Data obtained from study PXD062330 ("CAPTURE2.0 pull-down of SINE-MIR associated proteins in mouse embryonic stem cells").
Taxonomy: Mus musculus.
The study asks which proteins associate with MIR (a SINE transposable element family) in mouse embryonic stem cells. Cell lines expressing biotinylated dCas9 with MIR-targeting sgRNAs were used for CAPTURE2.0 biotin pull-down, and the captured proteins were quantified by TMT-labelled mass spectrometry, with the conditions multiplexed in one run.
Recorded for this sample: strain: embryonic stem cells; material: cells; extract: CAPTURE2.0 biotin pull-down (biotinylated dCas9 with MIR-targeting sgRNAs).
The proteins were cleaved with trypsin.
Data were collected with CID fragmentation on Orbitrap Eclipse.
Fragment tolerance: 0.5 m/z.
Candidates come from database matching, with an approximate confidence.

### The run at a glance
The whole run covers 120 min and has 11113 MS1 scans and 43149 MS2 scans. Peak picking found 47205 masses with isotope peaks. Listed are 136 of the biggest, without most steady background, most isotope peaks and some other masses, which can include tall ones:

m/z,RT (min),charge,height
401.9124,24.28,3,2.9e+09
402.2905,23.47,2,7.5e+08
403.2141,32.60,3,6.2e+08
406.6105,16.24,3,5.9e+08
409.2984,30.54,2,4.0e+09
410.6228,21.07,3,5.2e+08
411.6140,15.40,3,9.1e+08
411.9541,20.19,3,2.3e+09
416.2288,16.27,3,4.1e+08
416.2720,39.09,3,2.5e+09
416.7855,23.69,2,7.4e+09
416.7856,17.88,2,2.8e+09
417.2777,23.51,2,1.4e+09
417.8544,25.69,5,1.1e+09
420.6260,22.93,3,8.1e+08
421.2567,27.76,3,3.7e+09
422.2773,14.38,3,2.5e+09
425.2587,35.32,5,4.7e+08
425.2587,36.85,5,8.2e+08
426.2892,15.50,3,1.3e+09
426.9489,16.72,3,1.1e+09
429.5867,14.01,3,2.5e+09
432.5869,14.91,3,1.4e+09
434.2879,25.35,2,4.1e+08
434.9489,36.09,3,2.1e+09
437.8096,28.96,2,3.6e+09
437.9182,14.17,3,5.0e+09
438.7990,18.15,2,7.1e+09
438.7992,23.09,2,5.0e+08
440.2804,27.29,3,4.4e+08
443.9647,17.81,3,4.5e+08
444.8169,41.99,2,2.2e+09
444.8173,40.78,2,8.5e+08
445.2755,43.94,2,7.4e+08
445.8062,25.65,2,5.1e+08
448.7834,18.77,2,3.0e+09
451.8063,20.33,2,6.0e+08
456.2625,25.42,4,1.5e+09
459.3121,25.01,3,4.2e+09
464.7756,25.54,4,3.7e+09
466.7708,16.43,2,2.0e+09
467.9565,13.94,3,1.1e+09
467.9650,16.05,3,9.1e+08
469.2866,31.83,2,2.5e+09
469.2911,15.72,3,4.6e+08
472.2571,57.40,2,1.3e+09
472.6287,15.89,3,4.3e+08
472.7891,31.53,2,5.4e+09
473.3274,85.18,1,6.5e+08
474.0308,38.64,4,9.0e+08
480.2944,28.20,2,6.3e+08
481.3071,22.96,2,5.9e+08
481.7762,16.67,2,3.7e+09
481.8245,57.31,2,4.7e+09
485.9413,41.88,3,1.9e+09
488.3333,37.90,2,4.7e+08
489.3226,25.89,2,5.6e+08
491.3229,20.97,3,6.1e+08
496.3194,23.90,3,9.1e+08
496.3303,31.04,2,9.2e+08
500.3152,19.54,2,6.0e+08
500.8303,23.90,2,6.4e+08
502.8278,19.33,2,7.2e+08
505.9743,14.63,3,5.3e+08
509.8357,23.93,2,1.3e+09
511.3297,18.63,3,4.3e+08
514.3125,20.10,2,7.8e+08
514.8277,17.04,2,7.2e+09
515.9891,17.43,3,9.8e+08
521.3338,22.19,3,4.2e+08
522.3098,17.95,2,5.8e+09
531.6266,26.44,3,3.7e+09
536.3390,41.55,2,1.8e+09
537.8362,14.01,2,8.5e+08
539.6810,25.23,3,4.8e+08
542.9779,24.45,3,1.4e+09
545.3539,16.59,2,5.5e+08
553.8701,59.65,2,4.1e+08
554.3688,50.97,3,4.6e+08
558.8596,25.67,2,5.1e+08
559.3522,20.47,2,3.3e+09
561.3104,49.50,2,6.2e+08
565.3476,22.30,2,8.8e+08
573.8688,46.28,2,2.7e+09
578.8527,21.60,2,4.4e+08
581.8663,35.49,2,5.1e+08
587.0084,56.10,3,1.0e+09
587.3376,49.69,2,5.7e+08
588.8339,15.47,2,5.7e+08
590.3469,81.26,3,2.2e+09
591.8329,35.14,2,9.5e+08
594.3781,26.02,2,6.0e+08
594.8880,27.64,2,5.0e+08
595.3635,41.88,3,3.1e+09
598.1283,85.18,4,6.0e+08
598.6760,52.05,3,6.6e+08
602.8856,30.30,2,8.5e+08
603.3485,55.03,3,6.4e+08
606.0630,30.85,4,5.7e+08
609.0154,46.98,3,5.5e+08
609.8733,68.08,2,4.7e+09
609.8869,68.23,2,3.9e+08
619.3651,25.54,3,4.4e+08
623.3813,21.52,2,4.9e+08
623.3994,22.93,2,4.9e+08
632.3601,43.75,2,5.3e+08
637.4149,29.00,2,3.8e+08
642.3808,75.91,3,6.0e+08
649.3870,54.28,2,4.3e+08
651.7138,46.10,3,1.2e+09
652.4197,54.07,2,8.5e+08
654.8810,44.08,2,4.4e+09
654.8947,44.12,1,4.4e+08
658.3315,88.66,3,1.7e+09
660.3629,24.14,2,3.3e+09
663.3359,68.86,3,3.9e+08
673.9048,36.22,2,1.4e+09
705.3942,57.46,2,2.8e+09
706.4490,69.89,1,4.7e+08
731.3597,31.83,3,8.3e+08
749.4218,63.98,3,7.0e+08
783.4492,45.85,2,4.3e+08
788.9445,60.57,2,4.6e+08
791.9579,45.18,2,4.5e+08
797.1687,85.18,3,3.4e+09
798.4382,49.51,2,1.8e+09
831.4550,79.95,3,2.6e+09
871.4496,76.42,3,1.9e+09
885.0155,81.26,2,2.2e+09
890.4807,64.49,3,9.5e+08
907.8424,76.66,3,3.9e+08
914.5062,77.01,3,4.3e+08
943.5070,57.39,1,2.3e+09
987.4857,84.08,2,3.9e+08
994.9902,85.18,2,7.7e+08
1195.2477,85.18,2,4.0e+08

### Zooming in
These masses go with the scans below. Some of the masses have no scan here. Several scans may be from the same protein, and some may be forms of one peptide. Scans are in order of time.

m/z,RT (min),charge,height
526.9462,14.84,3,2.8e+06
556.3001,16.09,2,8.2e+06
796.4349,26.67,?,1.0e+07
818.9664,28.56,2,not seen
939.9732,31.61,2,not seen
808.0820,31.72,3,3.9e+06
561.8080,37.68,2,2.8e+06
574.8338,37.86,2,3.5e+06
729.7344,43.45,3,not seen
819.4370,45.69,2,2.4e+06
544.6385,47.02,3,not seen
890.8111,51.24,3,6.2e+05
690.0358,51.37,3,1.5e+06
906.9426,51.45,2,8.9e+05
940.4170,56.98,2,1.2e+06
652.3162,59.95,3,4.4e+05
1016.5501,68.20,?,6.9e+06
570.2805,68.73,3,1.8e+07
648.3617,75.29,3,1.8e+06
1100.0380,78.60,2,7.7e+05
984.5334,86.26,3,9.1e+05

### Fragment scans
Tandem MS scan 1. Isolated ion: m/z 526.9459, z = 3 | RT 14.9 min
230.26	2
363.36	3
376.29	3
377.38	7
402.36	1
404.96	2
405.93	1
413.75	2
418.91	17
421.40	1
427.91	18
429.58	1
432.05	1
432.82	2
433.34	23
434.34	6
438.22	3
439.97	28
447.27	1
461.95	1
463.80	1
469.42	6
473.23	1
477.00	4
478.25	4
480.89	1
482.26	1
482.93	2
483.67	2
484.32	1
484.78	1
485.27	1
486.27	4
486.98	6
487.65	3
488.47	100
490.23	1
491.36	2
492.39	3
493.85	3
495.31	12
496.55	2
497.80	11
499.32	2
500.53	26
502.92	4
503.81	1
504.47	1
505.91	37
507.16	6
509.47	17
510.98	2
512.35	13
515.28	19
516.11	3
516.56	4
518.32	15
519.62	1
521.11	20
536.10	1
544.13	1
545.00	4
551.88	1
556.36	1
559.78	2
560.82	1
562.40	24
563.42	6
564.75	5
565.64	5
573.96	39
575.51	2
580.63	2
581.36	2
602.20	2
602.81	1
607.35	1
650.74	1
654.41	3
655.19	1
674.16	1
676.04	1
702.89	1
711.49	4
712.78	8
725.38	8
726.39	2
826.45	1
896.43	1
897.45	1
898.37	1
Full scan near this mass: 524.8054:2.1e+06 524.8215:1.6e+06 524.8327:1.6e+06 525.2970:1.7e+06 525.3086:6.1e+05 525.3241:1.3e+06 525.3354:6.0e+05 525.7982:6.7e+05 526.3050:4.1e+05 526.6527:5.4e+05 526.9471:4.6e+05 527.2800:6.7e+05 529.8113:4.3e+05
Leading candidate: (tmt)-AHSGGNTYEGK(tmt)
ID confidence: 0.99
Alternative assignments: none in contention
From: Paternally-expressed gene 3 protein (Peg3, Q3URU2)
Peaks accounted for:
mz,ion
376.29,y1
377.38,b6^2
413.75,y5^2
418.91,b7-18^2
427.91,b7^2
433.34,y2
434.34,y2 iso1
438.22,b2
500.53,b8-18^2
509.47,b8^2
521.11,p-18^3
562.40,y3
563.42,y3 iso1
573.96,b9^2
725.38,y4
726.39,y4 iso1

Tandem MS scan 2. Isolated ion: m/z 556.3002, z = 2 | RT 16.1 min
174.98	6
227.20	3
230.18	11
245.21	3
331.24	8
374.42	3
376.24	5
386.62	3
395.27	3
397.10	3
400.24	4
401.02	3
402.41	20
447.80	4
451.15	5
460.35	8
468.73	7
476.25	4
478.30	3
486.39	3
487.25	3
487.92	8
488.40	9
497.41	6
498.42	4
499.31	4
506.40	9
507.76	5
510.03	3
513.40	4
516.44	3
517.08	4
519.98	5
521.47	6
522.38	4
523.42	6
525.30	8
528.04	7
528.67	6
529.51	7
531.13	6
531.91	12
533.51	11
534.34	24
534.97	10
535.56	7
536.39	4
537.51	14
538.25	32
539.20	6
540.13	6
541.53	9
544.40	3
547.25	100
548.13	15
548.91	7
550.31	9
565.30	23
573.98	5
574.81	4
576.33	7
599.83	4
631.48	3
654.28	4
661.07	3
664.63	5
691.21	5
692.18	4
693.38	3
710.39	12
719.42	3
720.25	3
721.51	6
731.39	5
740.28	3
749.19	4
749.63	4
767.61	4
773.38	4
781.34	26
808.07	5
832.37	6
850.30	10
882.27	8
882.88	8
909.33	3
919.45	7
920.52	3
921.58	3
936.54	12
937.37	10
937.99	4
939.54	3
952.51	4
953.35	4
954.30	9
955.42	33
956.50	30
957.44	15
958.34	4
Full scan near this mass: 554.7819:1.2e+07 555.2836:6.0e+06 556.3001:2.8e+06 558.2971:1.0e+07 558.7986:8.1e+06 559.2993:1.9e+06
Leading candidate: (tmt)-TAYPSTSR
ID confidence: 0.98
Alternative assignments: none in contention
From: Paternally-expressed gene 3 protein (Peg3, Q3URU2)
Peaks accounted for:
mz,ion
174.98,y1
331.24,b1
402.41,b2
565.30,b3
710.39,y6
731.39,b5-18
781.34,y7
832.37,b6-18
850.30,b6
919.45,b7-18
920.52,b7-18 iso1

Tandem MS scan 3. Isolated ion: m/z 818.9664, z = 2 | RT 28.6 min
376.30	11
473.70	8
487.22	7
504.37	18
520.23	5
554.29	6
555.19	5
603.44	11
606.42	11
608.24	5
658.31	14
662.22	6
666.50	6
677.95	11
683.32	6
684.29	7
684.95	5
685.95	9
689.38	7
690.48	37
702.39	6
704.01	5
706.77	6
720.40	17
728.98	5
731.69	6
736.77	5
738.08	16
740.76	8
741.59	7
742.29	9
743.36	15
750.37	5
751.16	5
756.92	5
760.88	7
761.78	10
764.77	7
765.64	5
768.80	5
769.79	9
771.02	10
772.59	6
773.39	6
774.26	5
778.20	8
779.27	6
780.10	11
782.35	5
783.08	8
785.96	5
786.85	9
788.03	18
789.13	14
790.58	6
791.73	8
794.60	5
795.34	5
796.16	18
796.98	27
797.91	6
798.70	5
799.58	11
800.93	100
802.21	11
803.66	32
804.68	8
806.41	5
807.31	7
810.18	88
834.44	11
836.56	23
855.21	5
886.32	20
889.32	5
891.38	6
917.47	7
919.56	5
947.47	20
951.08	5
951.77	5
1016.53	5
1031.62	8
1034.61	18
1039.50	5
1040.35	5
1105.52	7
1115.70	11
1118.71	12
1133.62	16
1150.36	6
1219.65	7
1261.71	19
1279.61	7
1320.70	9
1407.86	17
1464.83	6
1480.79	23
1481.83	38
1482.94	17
Leading candidate: (tmt)-STTSNNLSVQK(tmt)
ID confidence: 0.99
Alternative assignments: none in contention
From: Paternally-expressed gene 3 protein (Peg3, Q3URU2)
Peaks accounted for:
mz,ion
376.30,y1
504.37,y2
603.44,y3
606.42,b4
690.48,y4
702.39,b5-18
720.40,b5
803.66,y5
804.68,y5 iso1
810.18,p-18^2
834.44,b6
919.56,a7
947.47,b7
1016.53,b8-18
1031.62,y7
1034.61,b8
1115.70,b9-18
1118.71,y8
1133.62,b9
1219.65,y9
1261.71,b10
1320.70,y10

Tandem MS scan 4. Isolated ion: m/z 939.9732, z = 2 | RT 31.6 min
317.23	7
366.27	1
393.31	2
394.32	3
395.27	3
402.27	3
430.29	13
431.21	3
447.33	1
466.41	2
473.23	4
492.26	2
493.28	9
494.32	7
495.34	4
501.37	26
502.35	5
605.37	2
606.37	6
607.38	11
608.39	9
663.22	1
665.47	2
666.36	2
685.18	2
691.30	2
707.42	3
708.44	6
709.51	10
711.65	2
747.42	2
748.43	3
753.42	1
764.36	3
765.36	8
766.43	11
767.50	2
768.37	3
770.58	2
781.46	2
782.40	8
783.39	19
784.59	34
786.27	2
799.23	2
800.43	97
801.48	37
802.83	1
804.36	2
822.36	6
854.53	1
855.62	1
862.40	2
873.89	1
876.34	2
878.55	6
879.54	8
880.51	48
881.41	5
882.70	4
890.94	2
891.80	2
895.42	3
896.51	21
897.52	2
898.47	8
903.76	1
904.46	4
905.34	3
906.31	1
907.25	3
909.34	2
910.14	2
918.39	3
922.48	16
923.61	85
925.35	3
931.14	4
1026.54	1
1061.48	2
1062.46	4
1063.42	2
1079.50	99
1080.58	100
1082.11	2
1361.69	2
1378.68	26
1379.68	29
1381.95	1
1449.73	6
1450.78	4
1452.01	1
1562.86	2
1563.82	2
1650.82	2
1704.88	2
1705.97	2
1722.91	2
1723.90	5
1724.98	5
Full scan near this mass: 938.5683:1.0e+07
Leading candidate: (tmt)-SLAPSDPQTSYAQER
ID confidence: 0.99
Alternative assignments: none in contention
From: Paternally-expressed gene 3 protein (Peg3, Q3URU2)
Peaks accounted for:
mz,ion
317.23,b1
402.27,a2
430.29,b2
431.21,b2 iso1
501.37,b3
502.35,b3 iso1
666.36,y5
782.40,b6-18
783.39,b6-17
800.43,b6
801.48,b6 iso1
879.54,b7-18
931.14,p-18^2
1061.48,y9-18
1062.46,y9-17
1063.42,y9-17 iso1
1079.50,y9
1378.68,y12
1449.73,y13
1450.78,y13 iso1
1704.88,b14
1705.97,b14 iso1

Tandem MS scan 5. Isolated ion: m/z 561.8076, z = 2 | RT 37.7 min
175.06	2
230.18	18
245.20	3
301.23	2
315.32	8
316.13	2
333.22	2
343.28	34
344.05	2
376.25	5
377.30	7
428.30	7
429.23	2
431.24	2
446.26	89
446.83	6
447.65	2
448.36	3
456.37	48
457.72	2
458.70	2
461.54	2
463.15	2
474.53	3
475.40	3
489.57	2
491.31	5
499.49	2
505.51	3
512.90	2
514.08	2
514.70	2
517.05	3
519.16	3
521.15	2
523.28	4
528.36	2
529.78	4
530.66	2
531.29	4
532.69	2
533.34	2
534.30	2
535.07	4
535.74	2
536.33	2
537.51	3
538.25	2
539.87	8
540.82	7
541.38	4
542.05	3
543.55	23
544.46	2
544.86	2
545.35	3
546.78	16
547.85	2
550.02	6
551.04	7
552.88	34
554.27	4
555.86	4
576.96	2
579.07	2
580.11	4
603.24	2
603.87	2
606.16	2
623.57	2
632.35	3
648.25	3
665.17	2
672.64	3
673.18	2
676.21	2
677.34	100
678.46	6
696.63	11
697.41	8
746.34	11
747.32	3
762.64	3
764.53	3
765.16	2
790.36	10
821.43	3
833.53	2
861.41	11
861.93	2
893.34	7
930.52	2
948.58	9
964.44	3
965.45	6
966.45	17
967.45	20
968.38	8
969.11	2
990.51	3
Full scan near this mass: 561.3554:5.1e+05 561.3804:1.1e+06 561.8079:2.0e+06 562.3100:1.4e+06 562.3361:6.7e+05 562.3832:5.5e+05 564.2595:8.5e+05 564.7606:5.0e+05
Leading candidate: (tmt)-FNADLASR
ID confidence: 0.98
Alternative assignments: none in contention
From: Paternally-expressed gene 3 protein (Peg3, Q3URU2)
Peaks accounted for:
mz,ion
175.06,y1
377.30,b1
428.30,y4-18
446.26,y4
491.31,b2
534.30,a3
545.35,b3-17
552.88,p-18^2
632.35,y6
677.34,b4
678.46,b4 iso1
746.34,y7
747.32,y7 iso1
790.36,b5
861.41,b6
930.52,b7-18
948.58,b7

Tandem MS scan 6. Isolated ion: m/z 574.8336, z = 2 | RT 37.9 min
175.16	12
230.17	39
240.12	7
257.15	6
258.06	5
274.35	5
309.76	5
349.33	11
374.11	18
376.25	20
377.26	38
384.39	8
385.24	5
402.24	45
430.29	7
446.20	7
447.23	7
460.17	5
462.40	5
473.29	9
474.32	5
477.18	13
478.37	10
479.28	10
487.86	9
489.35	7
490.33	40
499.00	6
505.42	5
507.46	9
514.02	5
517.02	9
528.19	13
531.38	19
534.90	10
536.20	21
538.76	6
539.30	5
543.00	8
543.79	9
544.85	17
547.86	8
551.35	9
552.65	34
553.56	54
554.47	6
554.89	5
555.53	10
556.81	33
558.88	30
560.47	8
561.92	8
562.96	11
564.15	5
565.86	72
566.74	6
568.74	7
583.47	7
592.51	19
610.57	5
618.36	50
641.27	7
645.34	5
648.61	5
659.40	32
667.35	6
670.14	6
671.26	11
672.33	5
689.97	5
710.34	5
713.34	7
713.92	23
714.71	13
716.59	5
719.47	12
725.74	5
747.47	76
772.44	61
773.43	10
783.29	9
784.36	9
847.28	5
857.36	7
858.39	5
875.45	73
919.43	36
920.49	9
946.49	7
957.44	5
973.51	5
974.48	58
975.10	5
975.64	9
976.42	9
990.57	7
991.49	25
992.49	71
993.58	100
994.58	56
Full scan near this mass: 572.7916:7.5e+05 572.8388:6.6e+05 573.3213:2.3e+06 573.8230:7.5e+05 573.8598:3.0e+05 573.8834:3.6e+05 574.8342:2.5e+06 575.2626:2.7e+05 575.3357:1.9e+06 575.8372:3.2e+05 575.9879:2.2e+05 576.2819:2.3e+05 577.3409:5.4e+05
Leading candidate: (tmt)-FIQEQVR
ID confidence: 0.99
Alternative assignments: none in contention
From: Paternally-expressed gene 3 protein (Peg3, Q3URU2)
Peaks accounted for:
mz,ion
175.16,y1
349.33,a1
377.26,b1
402.24,y3
462.40,a2
490.33,b2
531.38,y4
565.86,p-18^2
618.36,b3
641.27,y5-18
659.40,y5
719.47,a4
747.47,b4
772.44,y6
773.43,y6 iso1
875.45,b5
957.44,b6-17
974.48,b6

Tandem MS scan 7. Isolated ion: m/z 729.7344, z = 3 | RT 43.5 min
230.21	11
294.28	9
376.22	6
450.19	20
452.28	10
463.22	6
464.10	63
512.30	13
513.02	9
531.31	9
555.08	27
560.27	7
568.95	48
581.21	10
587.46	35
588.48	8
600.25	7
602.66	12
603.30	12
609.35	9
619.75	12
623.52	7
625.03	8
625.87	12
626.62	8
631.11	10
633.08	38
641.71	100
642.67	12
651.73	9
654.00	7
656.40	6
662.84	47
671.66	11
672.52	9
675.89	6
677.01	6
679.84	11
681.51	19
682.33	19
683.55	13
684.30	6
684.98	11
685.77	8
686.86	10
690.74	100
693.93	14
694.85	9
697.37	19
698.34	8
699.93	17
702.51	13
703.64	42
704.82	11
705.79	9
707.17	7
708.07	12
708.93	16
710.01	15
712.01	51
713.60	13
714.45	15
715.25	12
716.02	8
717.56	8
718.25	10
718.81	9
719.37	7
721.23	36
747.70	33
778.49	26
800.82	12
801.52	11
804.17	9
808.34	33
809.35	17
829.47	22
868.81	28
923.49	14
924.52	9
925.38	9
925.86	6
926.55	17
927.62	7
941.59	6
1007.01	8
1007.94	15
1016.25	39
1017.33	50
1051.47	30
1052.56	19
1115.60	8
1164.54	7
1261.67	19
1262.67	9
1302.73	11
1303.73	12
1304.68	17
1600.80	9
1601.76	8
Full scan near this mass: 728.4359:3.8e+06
Leading candidate: (tmt)-K(tmt)PQNPIQDNLENYR
ID confidence: 0.99
Alternative assignments: none in contention
From: Paternally-expressed gene 3 protein (Peg3, Q3URU2)
Peaks accounted for:
mz,ion
294.28,b1^2
452.28,y3
464.10,b4^2
512.30,b5^2
568.95,b6^2
581.21,y4
587.46,b1
588.48,b1 iso1
633.08,b7^2
656.40,a2
681.51,b8-18^2
684.30,b2
690.74,b8^2
747.70,b9^2
800.82,y13^2
804.17,b10^2
808.34,y6
809.35,y6 iso1
868.81,b11^2
923.49,y7
924.52,y7 iso1
925.86,b12^2
926.55,b4
927.62,b4 iso1
1007.01,b13^2
1051.47,y8
1052.56,y8 iso1
1164.54,y9
1261.67,y10
1262.67,y10 iso1
1600.80,y13
1601.76,y13 iso1

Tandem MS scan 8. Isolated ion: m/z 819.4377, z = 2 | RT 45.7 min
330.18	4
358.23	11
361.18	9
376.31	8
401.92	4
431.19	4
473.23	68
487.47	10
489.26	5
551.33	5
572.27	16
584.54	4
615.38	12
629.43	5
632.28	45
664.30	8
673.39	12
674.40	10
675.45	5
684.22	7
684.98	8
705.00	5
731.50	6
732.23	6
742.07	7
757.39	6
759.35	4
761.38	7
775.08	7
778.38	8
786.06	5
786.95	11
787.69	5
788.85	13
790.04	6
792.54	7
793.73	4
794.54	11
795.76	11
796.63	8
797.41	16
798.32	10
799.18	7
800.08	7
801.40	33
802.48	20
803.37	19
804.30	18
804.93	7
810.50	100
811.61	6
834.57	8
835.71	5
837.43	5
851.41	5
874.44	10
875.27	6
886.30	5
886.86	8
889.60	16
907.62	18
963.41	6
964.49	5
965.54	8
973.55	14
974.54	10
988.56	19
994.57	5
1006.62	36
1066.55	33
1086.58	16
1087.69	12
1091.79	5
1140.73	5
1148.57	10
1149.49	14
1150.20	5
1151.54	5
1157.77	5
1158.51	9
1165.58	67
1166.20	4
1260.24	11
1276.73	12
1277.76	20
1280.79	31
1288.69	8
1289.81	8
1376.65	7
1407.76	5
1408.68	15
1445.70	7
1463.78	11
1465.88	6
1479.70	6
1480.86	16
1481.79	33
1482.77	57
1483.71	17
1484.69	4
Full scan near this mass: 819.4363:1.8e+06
Leading candidate: (tmt)-QDVTFSVPSSSVR
ID confidence: 0.99
Alternative assignments: none in contention
From: Paternally-expressed gene 3 protein (Peg3, Q3URU2)
Peaks accounted for:
mz,ion
330.18,a1
358.23,b1
361.18,y3
431.19,y4-17
473.23,b2
572.27,b3
615.38,y6-17
632.28,y6
673.39,b4
731.50,y7
792.54,a5
801.40,y8-17
810.50,p-18^2
889.60,b6-18
907.62,b6
965.54,y9
988.56,b7-18
1006.62,b7
1066.55,y10
1086.58,b8-17
1087.69,b8-17 iso1
1148.57,y11-17
1165.58,y11
1277.76,b10
1280.79,y12
1445.70,b12-18
1463.78,b12

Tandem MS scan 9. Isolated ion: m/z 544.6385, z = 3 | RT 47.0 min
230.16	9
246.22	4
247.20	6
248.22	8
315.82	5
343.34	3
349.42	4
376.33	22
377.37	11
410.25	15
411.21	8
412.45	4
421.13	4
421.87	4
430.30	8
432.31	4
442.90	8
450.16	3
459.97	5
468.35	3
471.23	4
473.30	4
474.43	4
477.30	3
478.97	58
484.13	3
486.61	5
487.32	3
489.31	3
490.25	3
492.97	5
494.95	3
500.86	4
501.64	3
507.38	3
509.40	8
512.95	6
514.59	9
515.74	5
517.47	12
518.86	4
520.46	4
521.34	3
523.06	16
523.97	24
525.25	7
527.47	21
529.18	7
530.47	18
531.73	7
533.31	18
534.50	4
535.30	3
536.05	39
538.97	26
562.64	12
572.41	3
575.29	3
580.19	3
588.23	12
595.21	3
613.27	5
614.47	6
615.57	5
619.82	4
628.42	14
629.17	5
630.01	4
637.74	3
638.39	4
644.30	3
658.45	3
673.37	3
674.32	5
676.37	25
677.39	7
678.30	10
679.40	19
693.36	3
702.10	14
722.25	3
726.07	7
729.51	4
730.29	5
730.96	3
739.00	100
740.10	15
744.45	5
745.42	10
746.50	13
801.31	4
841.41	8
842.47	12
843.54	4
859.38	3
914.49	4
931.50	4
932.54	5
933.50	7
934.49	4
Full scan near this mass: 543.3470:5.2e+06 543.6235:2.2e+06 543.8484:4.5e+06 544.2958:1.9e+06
Leading candidate: (tmt)-FPRPNDNWK(tmt)
ID confidence: 0.95
Alternative assignments: none in contention
From: Paternally-expressed gene 3 protein (Peg3, Q3URU2)
Peaks accounted for:
mz,ion
376.33,y1
474.43,b2
478.97,b6^2
536.05,b7^2
538.97,p-18^3
562.64,y2
628.42,y8^2
676.37,y3
677.39,y3 iso1

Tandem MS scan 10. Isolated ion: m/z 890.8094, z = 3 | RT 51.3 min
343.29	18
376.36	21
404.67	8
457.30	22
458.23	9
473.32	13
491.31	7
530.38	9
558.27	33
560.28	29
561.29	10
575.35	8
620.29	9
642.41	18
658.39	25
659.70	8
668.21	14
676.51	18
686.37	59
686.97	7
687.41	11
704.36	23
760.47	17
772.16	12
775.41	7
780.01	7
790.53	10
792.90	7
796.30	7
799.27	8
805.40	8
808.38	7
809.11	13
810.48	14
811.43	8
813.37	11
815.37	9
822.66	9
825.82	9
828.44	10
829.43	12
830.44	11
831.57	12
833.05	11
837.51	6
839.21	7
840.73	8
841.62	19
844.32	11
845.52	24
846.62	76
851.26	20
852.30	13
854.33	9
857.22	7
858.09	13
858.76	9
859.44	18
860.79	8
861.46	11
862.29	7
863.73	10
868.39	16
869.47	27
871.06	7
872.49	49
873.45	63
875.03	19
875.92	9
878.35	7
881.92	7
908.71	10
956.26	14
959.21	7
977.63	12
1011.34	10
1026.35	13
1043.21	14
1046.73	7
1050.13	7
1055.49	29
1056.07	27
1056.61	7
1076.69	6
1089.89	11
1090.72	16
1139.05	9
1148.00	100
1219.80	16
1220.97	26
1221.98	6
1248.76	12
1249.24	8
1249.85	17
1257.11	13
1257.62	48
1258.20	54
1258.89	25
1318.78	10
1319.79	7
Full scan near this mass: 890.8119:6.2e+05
Leading candidate: (tmt)-SQDAESYQNVVELK(tmt)EDK(tmt) with an M+1 precursor
ID confidence: 0.45
Alternative assignments: (tmt)-SQDAESYQN(deam)VVELK(tmt)EDK(tmt), 0.30; (tmt)-SQDAESYQ(deam)NVVELK(tmt)EDK(tmt), 0.10
From: Paternally-expressed gene 3 protein (Peg3, Q3URU2)
Peaks accounted for, assuming the first:
mz,ion
376.36,y1
473.32,y2-18 or y8^3
491.31,y2
560.28,b3
561.29,b3 iso1
620.29,y3
676.51,b10^2
760.47,b5
790.53,b12^2
829.43,b6-18
846.62,b13^2
977.63,y4
1046.73,y14-18^2
1055.49,y14^2
1090.72,y5
1148.00,b16^2
1219.80,y6
1318.78,y7
1319.79,y7 iso1

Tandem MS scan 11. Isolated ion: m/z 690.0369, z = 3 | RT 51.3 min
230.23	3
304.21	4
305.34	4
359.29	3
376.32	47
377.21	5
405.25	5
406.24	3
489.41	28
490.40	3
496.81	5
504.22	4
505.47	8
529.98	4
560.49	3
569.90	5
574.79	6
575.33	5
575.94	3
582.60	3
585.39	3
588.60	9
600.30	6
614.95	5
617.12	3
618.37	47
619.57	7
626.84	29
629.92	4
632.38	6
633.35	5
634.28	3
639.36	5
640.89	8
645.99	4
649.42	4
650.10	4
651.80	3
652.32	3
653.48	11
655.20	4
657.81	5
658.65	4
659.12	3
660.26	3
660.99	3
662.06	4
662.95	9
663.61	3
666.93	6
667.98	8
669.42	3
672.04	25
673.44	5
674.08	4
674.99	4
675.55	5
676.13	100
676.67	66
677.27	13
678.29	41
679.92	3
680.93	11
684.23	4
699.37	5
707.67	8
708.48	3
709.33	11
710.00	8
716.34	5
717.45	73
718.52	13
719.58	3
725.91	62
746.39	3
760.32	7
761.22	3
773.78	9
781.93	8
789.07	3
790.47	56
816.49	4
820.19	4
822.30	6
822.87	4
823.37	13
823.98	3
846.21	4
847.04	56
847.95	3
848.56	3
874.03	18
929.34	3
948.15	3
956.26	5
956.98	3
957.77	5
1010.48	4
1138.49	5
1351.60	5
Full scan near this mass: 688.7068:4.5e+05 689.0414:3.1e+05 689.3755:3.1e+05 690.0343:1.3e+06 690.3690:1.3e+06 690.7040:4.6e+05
Leading candidate: (tmt)-SQDAESYQNVVELK(tmt)
ID confidence: 0.99
Alternative assignments: none in contention
From: Paternally-expressed gene 3 protein (Peg3, Q3URU2)
Peaks accounted for:
mz,ion
376.32,y1
377.21,y1 iso1
489.41,y2
490.40,y2 iso1
505.47,b7^2
529.98,y7^2
618.37,y3
619.57,y3 iso1
626.84,b9^2
676.13,b10^2
717.45,y4
718.52,y4 iso1
725.91,b11^2
760.32,b5
761.22,b5 iso1
790.47,b12^2
816.49,y5
847.04,b13^2
1010.48,b7
1138.49,b8
1351.60,b10

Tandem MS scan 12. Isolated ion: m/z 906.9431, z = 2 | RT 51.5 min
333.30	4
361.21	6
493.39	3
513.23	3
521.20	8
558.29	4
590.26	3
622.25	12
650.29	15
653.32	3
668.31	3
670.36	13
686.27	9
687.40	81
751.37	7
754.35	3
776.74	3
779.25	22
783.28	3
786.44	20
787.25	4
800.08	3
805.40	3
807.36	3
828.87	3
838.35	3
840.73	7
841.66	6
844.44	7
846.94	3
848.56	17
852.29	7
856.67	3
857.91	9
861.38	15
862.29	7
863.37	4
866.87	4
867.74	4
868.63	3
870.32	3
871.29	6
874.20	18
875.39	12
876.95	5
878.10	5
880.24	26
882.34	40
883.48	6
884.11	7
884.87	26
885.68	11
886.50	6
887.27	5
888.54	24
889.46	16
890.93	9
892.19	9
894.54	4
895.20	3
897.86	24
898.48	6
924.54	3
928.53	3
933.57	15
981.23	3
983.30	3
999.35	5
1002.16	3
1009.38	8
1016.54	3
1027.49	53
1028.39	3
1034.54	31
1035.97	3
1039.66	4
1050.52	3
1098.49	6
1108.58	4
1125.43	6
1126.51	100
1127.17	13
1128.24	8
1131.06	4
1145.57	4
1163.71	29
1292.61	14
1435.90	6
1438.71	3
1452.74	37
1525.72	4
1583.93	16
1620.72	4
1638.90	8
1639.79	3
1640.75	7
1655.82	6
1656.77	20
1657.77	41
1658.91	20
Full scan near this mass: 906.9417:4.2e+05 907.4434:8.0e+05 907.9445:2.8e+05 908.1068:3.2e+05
Leading candidate: (tmt)-MC(cam)EETFVPSQSLR
ID confidence: 0.99
Alternative assignments: none in contention
From: Paternally-expressed gene 3 protein (Peg3, Q3URU2)
Peaks accounted for:
mz,ion
333.30,a1
361.21,b1
493.39,a2
521.20,b2
590.26,y5
622.25,a3
650.29,b3
670.36,y6-17
687.40,y6
751.37,a4
779.25,b4
786.44,y7
787.25,y7 iso1
852.29,a5
880.24,b5
897.86,p-18^2
933.57,y8
1009.38,b6-18
1016.54,y9-18
1027.49,b6
1028.39,b6 iso1
1034.54,y9
1098.49,a7
1108.58,b7-18
1126.51,b7
1145.57,y10-18
1163.71,y10
1292.61,y11
1438.71,b10
1452.74,y12
1525.72,b11
1620.72,b12-18
1638.90,b12
1639.79,b12 iso1

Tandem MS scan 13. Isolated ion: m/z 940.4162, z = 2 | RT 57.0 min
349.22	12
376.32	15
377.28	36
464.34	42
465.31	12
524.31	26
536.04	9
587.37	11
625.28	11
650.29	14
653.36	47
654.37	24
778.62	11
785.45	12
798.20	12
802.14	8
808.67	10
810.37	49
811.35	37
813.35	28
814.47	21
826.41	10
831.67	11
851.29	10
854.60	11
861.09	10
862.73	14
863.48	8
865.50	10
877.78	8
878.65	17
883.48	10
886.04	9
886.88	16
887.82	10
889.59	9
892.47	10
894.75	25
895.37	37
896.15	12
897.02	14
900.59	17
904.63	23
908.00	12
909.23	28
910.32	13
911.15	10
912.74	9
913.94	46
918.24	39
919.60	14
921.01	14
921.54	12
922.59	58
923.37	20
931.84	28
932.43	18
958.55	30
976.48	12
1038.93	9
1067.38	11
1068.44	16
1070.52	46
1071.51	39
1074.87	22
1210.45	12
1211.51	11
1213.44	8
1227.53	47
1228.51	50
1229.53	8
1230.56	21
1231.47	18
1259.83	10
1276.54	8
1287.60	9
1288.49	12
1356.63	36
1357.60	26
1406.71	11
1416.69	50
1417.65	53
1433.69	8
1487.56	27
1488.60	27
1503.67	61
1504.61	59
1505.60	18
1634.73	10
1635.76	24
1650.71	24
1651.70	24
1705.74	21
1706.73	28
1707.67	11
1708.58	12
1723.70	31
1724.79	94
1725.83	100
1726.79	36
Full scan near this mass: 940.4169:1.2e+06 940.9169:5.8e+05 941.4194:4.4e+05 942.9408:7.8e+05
Leading candidate: (tmt)-FFEC(cam)QEC(cam)GEAFAR
ID confidence: 0.99
Alternative assignments: none in contention
From: Paternally-expressed gene 3 protein (Peg3, Q3URU2)
Peaks accounted for:
mz,ion
349.22,a1
377.28,b1
464.34,y4
465.31,y4 iso1
524.31,b2
650.29,y6
653.36,b3
654.37,b3 iso1
785.45,a4
810.37,y7
813.35,b4
1067.38,y9
1070.52,b6
1071.51,b6 iso1
1210.45,y10-17
1211.51,y10-17 iso1
1213.44,b7-17
1227.53,y10
1230.56,b7
1231.47,b7 iso1
1287.60,b8
1356.63,y11
1357.60,y11 iso1
1416.69,b9
1417.65,b9 iso1
1487.56,b10
1488.60,b10 iso1
1503.67,y12
1504.61,y12 iso1
1634.73,b11
1705.74,b12

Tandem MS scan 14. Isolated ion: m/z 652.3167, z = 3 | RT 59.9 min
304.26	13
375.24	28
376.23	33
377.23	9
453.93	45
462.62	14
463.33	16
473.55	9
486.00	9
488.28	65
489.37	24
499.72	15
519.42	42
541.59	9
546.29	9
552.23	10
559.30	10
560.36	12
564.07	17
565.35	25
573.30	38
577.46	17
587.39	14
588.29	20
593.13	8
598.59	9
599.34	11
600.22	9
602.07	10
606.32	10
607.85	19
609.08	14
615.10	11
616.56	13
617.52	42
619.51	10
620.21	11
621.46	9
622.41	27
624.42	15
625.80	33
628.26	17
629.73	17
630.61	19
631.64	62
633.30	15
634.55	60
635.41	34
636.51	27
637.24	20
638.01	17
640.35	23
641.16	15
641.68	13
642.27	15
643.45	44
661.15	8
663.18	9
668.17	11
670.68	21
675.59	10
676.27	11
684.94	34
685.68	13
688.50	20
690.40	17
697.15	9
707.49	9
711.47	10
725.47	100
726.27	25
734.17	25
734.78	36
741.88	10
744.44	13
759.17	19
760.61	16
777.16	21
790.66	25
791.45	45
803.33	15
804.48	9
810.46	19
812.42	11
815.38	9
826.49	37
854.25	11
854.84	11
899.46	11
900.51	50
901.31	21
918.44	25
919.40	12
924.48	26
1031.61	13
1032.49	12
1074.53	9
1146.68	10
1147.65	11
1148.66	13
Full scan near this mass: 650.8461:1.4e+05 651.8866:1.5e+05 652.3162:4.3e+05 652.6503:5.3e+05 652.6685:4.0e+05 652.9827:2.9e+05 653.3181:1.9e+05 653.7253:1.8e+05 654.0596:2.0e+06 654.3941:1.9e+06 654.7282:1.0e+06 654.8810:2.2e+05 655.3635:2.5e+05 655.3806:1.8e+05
Leading candidate: (tmt)-DC(cam)GQSFLDDTVIAER
ID confidence: 0.99
Alternative assignments: none in contention
From: Paternally-expressed gene 3 protein (Peg3, Q3URU2)
Peaks accounted for:
mz,ion
304.26,y2
375.24,y3
488.28,y4
489.37,y4 iso1
519.42,b7^2
587.39,y5
633.30,y11^2
634.55,b9^2
684.94,b10^2
688.50,y6
690.40,b4
734.78,b11^2
803.33,y7
804.48,y7 iso1
826.49,b13^2
918.44,y8
919.40,y8 iso1
924.48,b6
1031.61,y9

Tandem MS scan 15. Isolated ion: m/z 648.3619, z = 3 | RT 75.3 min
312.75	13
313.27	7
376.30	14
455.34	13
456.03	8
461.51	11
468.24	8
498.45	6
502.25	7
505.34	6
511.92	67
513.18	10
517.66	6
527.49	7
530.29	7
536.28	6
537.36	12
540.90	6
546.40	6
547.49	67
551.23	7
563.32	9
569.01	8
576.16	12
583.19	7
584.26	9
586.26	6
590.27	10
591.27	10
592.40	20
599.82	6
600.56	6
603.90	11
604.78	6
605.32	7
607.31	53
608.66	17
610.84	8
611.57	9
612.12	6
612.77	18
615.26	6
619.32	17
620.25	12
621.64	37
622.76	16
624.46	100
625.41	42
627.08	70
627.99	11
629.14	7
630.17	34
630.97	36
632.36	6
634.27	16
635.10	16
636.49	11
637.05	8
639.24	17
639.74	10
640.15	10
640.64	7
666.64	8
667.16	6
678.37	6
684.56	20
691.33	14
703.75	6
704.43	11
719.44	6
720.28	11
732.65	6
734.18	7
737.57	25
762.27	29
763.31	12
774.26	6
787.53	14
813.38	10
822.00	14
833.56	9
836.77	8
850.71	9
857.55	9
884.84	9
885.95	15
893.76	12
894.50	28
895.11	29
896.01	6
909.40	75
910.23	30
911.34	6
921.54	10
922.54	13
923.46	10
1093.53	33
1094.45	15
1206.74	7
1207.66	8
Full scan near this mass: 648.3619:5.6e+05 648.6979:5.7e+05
Leading candidate: (tmt)-AC(cam)DDAFIALLPVRPR
ID confidence: 0.99
Alternative assignments: none in contention
From: Paternally-expressed gene 3 protein (Peg3, Q3URU2)
Peaks accounted for:
mz,ion
312.75,y5^2
461.51,y8^2
511.92,b7^2
527.49,y4
547.49,b8^2
576.16,b3
603.90,b9^2
624.46,y5
625.41,y5 iso1
627.08,y11^2
684.56,y12^2
691.33,b4
719.44,y6-18
737.57,y6
762.27,b5
763.31,b5 iso1
822.00,y14^2
836.77,b13^2
850.71,y7
909.40,b6
910.23,b6 iso1
921.54,y8
1093.53,b8
1094.45,b8 iso1
1206.74,b9

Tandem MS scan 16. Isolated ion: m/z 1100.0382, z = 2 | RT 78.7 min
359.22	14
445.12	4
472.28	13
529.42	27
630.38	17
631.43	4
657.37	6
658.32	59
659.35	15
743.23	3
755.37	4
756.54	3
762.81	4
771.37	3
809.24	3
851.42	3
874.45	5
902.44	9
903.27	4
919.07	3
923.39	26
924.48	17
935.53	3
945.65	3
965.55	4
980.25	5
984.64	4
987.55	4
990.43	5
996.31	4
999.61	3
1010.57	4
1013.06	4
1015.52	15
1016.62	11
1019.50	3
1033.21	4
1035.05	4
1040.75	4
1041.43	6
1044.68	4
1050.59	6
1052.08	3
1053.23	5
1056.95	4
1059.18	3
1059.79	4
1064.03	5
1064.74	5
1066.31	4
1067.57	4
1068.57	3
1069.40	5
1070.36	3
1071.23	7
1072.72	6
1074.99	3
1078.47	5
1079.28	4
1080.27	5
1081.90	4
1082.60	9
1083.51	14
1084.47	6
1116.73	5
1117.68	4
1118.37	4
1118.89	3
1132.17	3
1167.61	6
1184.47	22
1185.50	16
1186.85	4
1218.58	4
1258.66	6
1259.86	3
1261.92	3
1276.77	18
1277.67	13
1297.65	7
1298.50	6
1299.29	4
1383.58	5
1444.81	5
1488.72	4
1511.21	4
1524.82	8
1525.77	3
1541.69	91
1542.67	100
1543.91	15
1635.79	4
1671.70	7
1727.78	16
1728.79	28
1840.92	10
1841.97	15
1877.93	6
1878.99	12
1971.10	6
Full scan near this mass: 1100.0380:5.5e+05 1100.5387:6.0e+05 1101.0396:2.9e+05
Leading candidate: (tmt)-ELGEPFLTC(cam)PNFNEFR
ID confidence: 0.99
Alternative assignments: none in contention
From: Paternally-expressed gene 3 protein (Peg3, Q3URU2)
Peaks accounted for:
mz,ion
359.22,b1
472.28,b2
529.42,b3
630.38,a4
658.32,b4
659.35,b4 iso1
755.37,b5
771.37,y12^2
874.45,a6
902.44,b6
903.27,b6 iso1
923.39,y7
924.48,y7 iso1
987.55,a7
1015.52,b7
1016.62,b7 iso1
1083.51,y8
1084.47,y8 iso1
1116.73,b8
1117.68,b8 iso1
1184.47,y9
1185.50,y9 iso1
1258.66,b9-18
1259.86,b9-18 iso1
1276.77,b9
1277.67,b9 iso1
1297.65,y10
1298.50,y10 iso1
1541.69,y12
1542.67,y12 iso1
1727.78,y14
1840.92,y15
1877.93,b14

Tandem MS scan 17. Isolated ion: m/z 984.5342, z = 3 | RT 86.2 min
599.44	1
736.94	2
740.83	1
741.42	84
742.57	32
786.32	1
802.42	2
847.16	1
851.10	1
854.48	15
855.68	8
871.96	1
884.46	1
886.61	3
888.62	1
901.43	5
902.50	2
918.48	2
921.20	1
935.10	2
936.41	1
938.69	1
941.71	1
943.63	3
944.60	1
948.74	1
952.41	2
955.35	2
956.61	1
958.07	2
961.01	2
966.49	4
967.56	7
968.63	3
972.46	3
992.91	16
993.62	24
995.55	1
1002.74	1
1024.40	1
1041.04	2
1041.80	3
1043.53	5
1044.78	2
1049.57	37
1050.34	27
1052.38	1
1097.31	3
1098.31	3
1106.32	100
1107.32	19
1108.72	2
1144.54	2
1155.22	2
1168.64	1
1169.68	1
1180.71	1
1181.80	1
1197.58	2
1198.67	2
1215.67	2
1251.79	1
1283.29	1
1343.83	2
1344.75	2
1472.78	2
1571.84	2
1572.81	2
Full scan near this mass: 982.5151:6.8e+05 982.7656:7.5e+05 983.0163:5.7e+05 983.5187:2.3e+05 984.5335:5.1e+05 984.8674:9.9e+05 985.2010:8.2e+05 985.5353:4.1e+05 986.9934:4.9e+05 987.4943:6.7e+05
Leading candidate: (tmt)-EGGSEIVAATAQEVEANVLIPQEVLR
ID confidence: 0.99
Alternative assignments: none in contention
From: Paternally-expressed gene 3 protein (Peg3, Q3URU2)
Peaks accounted for:
mz,ion
736.94,b13^2
741.42,y6
742.57,y6 iso1
802.42,b6
854.48,y7
855.68,y7 iso1
886.61,b16^2
901.43,b7
902.50,b7 iso1
943.63,b17^2
967.56,y8
968.63,y8 iso1
972.46,b8
992.91,b18^2
1043.53,b9
1049.57,b19^2
1106.32,b20^2
1144.54,b10
1215.67,b11
1571.84,b14
1572.81,b14 iso1

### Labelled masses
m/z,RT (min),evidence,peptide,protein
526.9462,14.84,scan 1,(tmt)-AHSGGNTYEGK(tmt),Peg3
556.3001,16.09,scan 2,(tmt)-TAYPSTSR,Peg3
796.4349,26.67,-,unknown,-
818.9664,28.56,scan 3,(tmt)-STTSNNLSVQK(tmt),Peg3
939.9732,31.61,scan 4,(tmt)-SLAPSDPQTSYAQER,Peg3
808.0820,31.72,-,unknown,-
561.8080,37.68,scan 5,(tmt)-FNADLASR,Peg3
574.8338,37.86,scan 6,(tmt)-FIQEQVR,Peg3
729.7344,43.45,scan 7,(tmt)-K(tmt)PQNPIQDNLENYR,Peg3
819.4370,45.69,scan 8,(tmt)-QDVTFSVPSSSVR,Peg3
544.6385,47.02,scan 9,(tmt)-FPRPNDNWK(tmt),Peg3
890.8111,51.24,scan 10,(tmt)-SQDAESYQNVVELK(tmt)EDK(tmt) with an M+1 precursor (modification uncertain),Peg3
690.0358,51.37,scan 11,(tmt)-SQDAESYQNVVELK(tmt),Peg3
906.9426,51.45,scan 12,(tmt)-MC(cam)EETFVPSQSLR,Peg3
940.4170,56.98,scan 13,(tmt)-FFEC(cam)QEC(cam)GEAFAR,Peg3
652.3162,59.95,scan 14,(tmt)-DC(cam)GQSFLDDTVIAER,Peg3
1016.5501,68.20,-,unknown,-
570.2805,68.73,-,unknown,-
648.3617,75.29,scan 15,(tmt)-AC(cam)DDAFIALLPVRPR,Peg3
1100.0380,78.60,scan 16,(tmt)-ELGEPFLTC(cam)PNFNEFR,Peg3
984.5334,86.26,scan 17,(tmt)-EGGSEIVAATAQEVEANVLIPQEVLR,Peg3

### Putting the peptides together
- Scans 1, 2, 3, 4, 5, 6, 7, 8, 9, 10, 11, 12, 13, 14, 15, 16 and 17: 17 peptides of Paternally-expressed gene 3 protein (Peg3, Q3URU2). These scans cover residues 97-127, 156-163, 218-226, 253-260, 496-511, 554-566, 704-714, 798-810, 849-861, 890-911, 920-930, 1179-1193, 1321-1335 and 1343-1368 of its 1571 residues.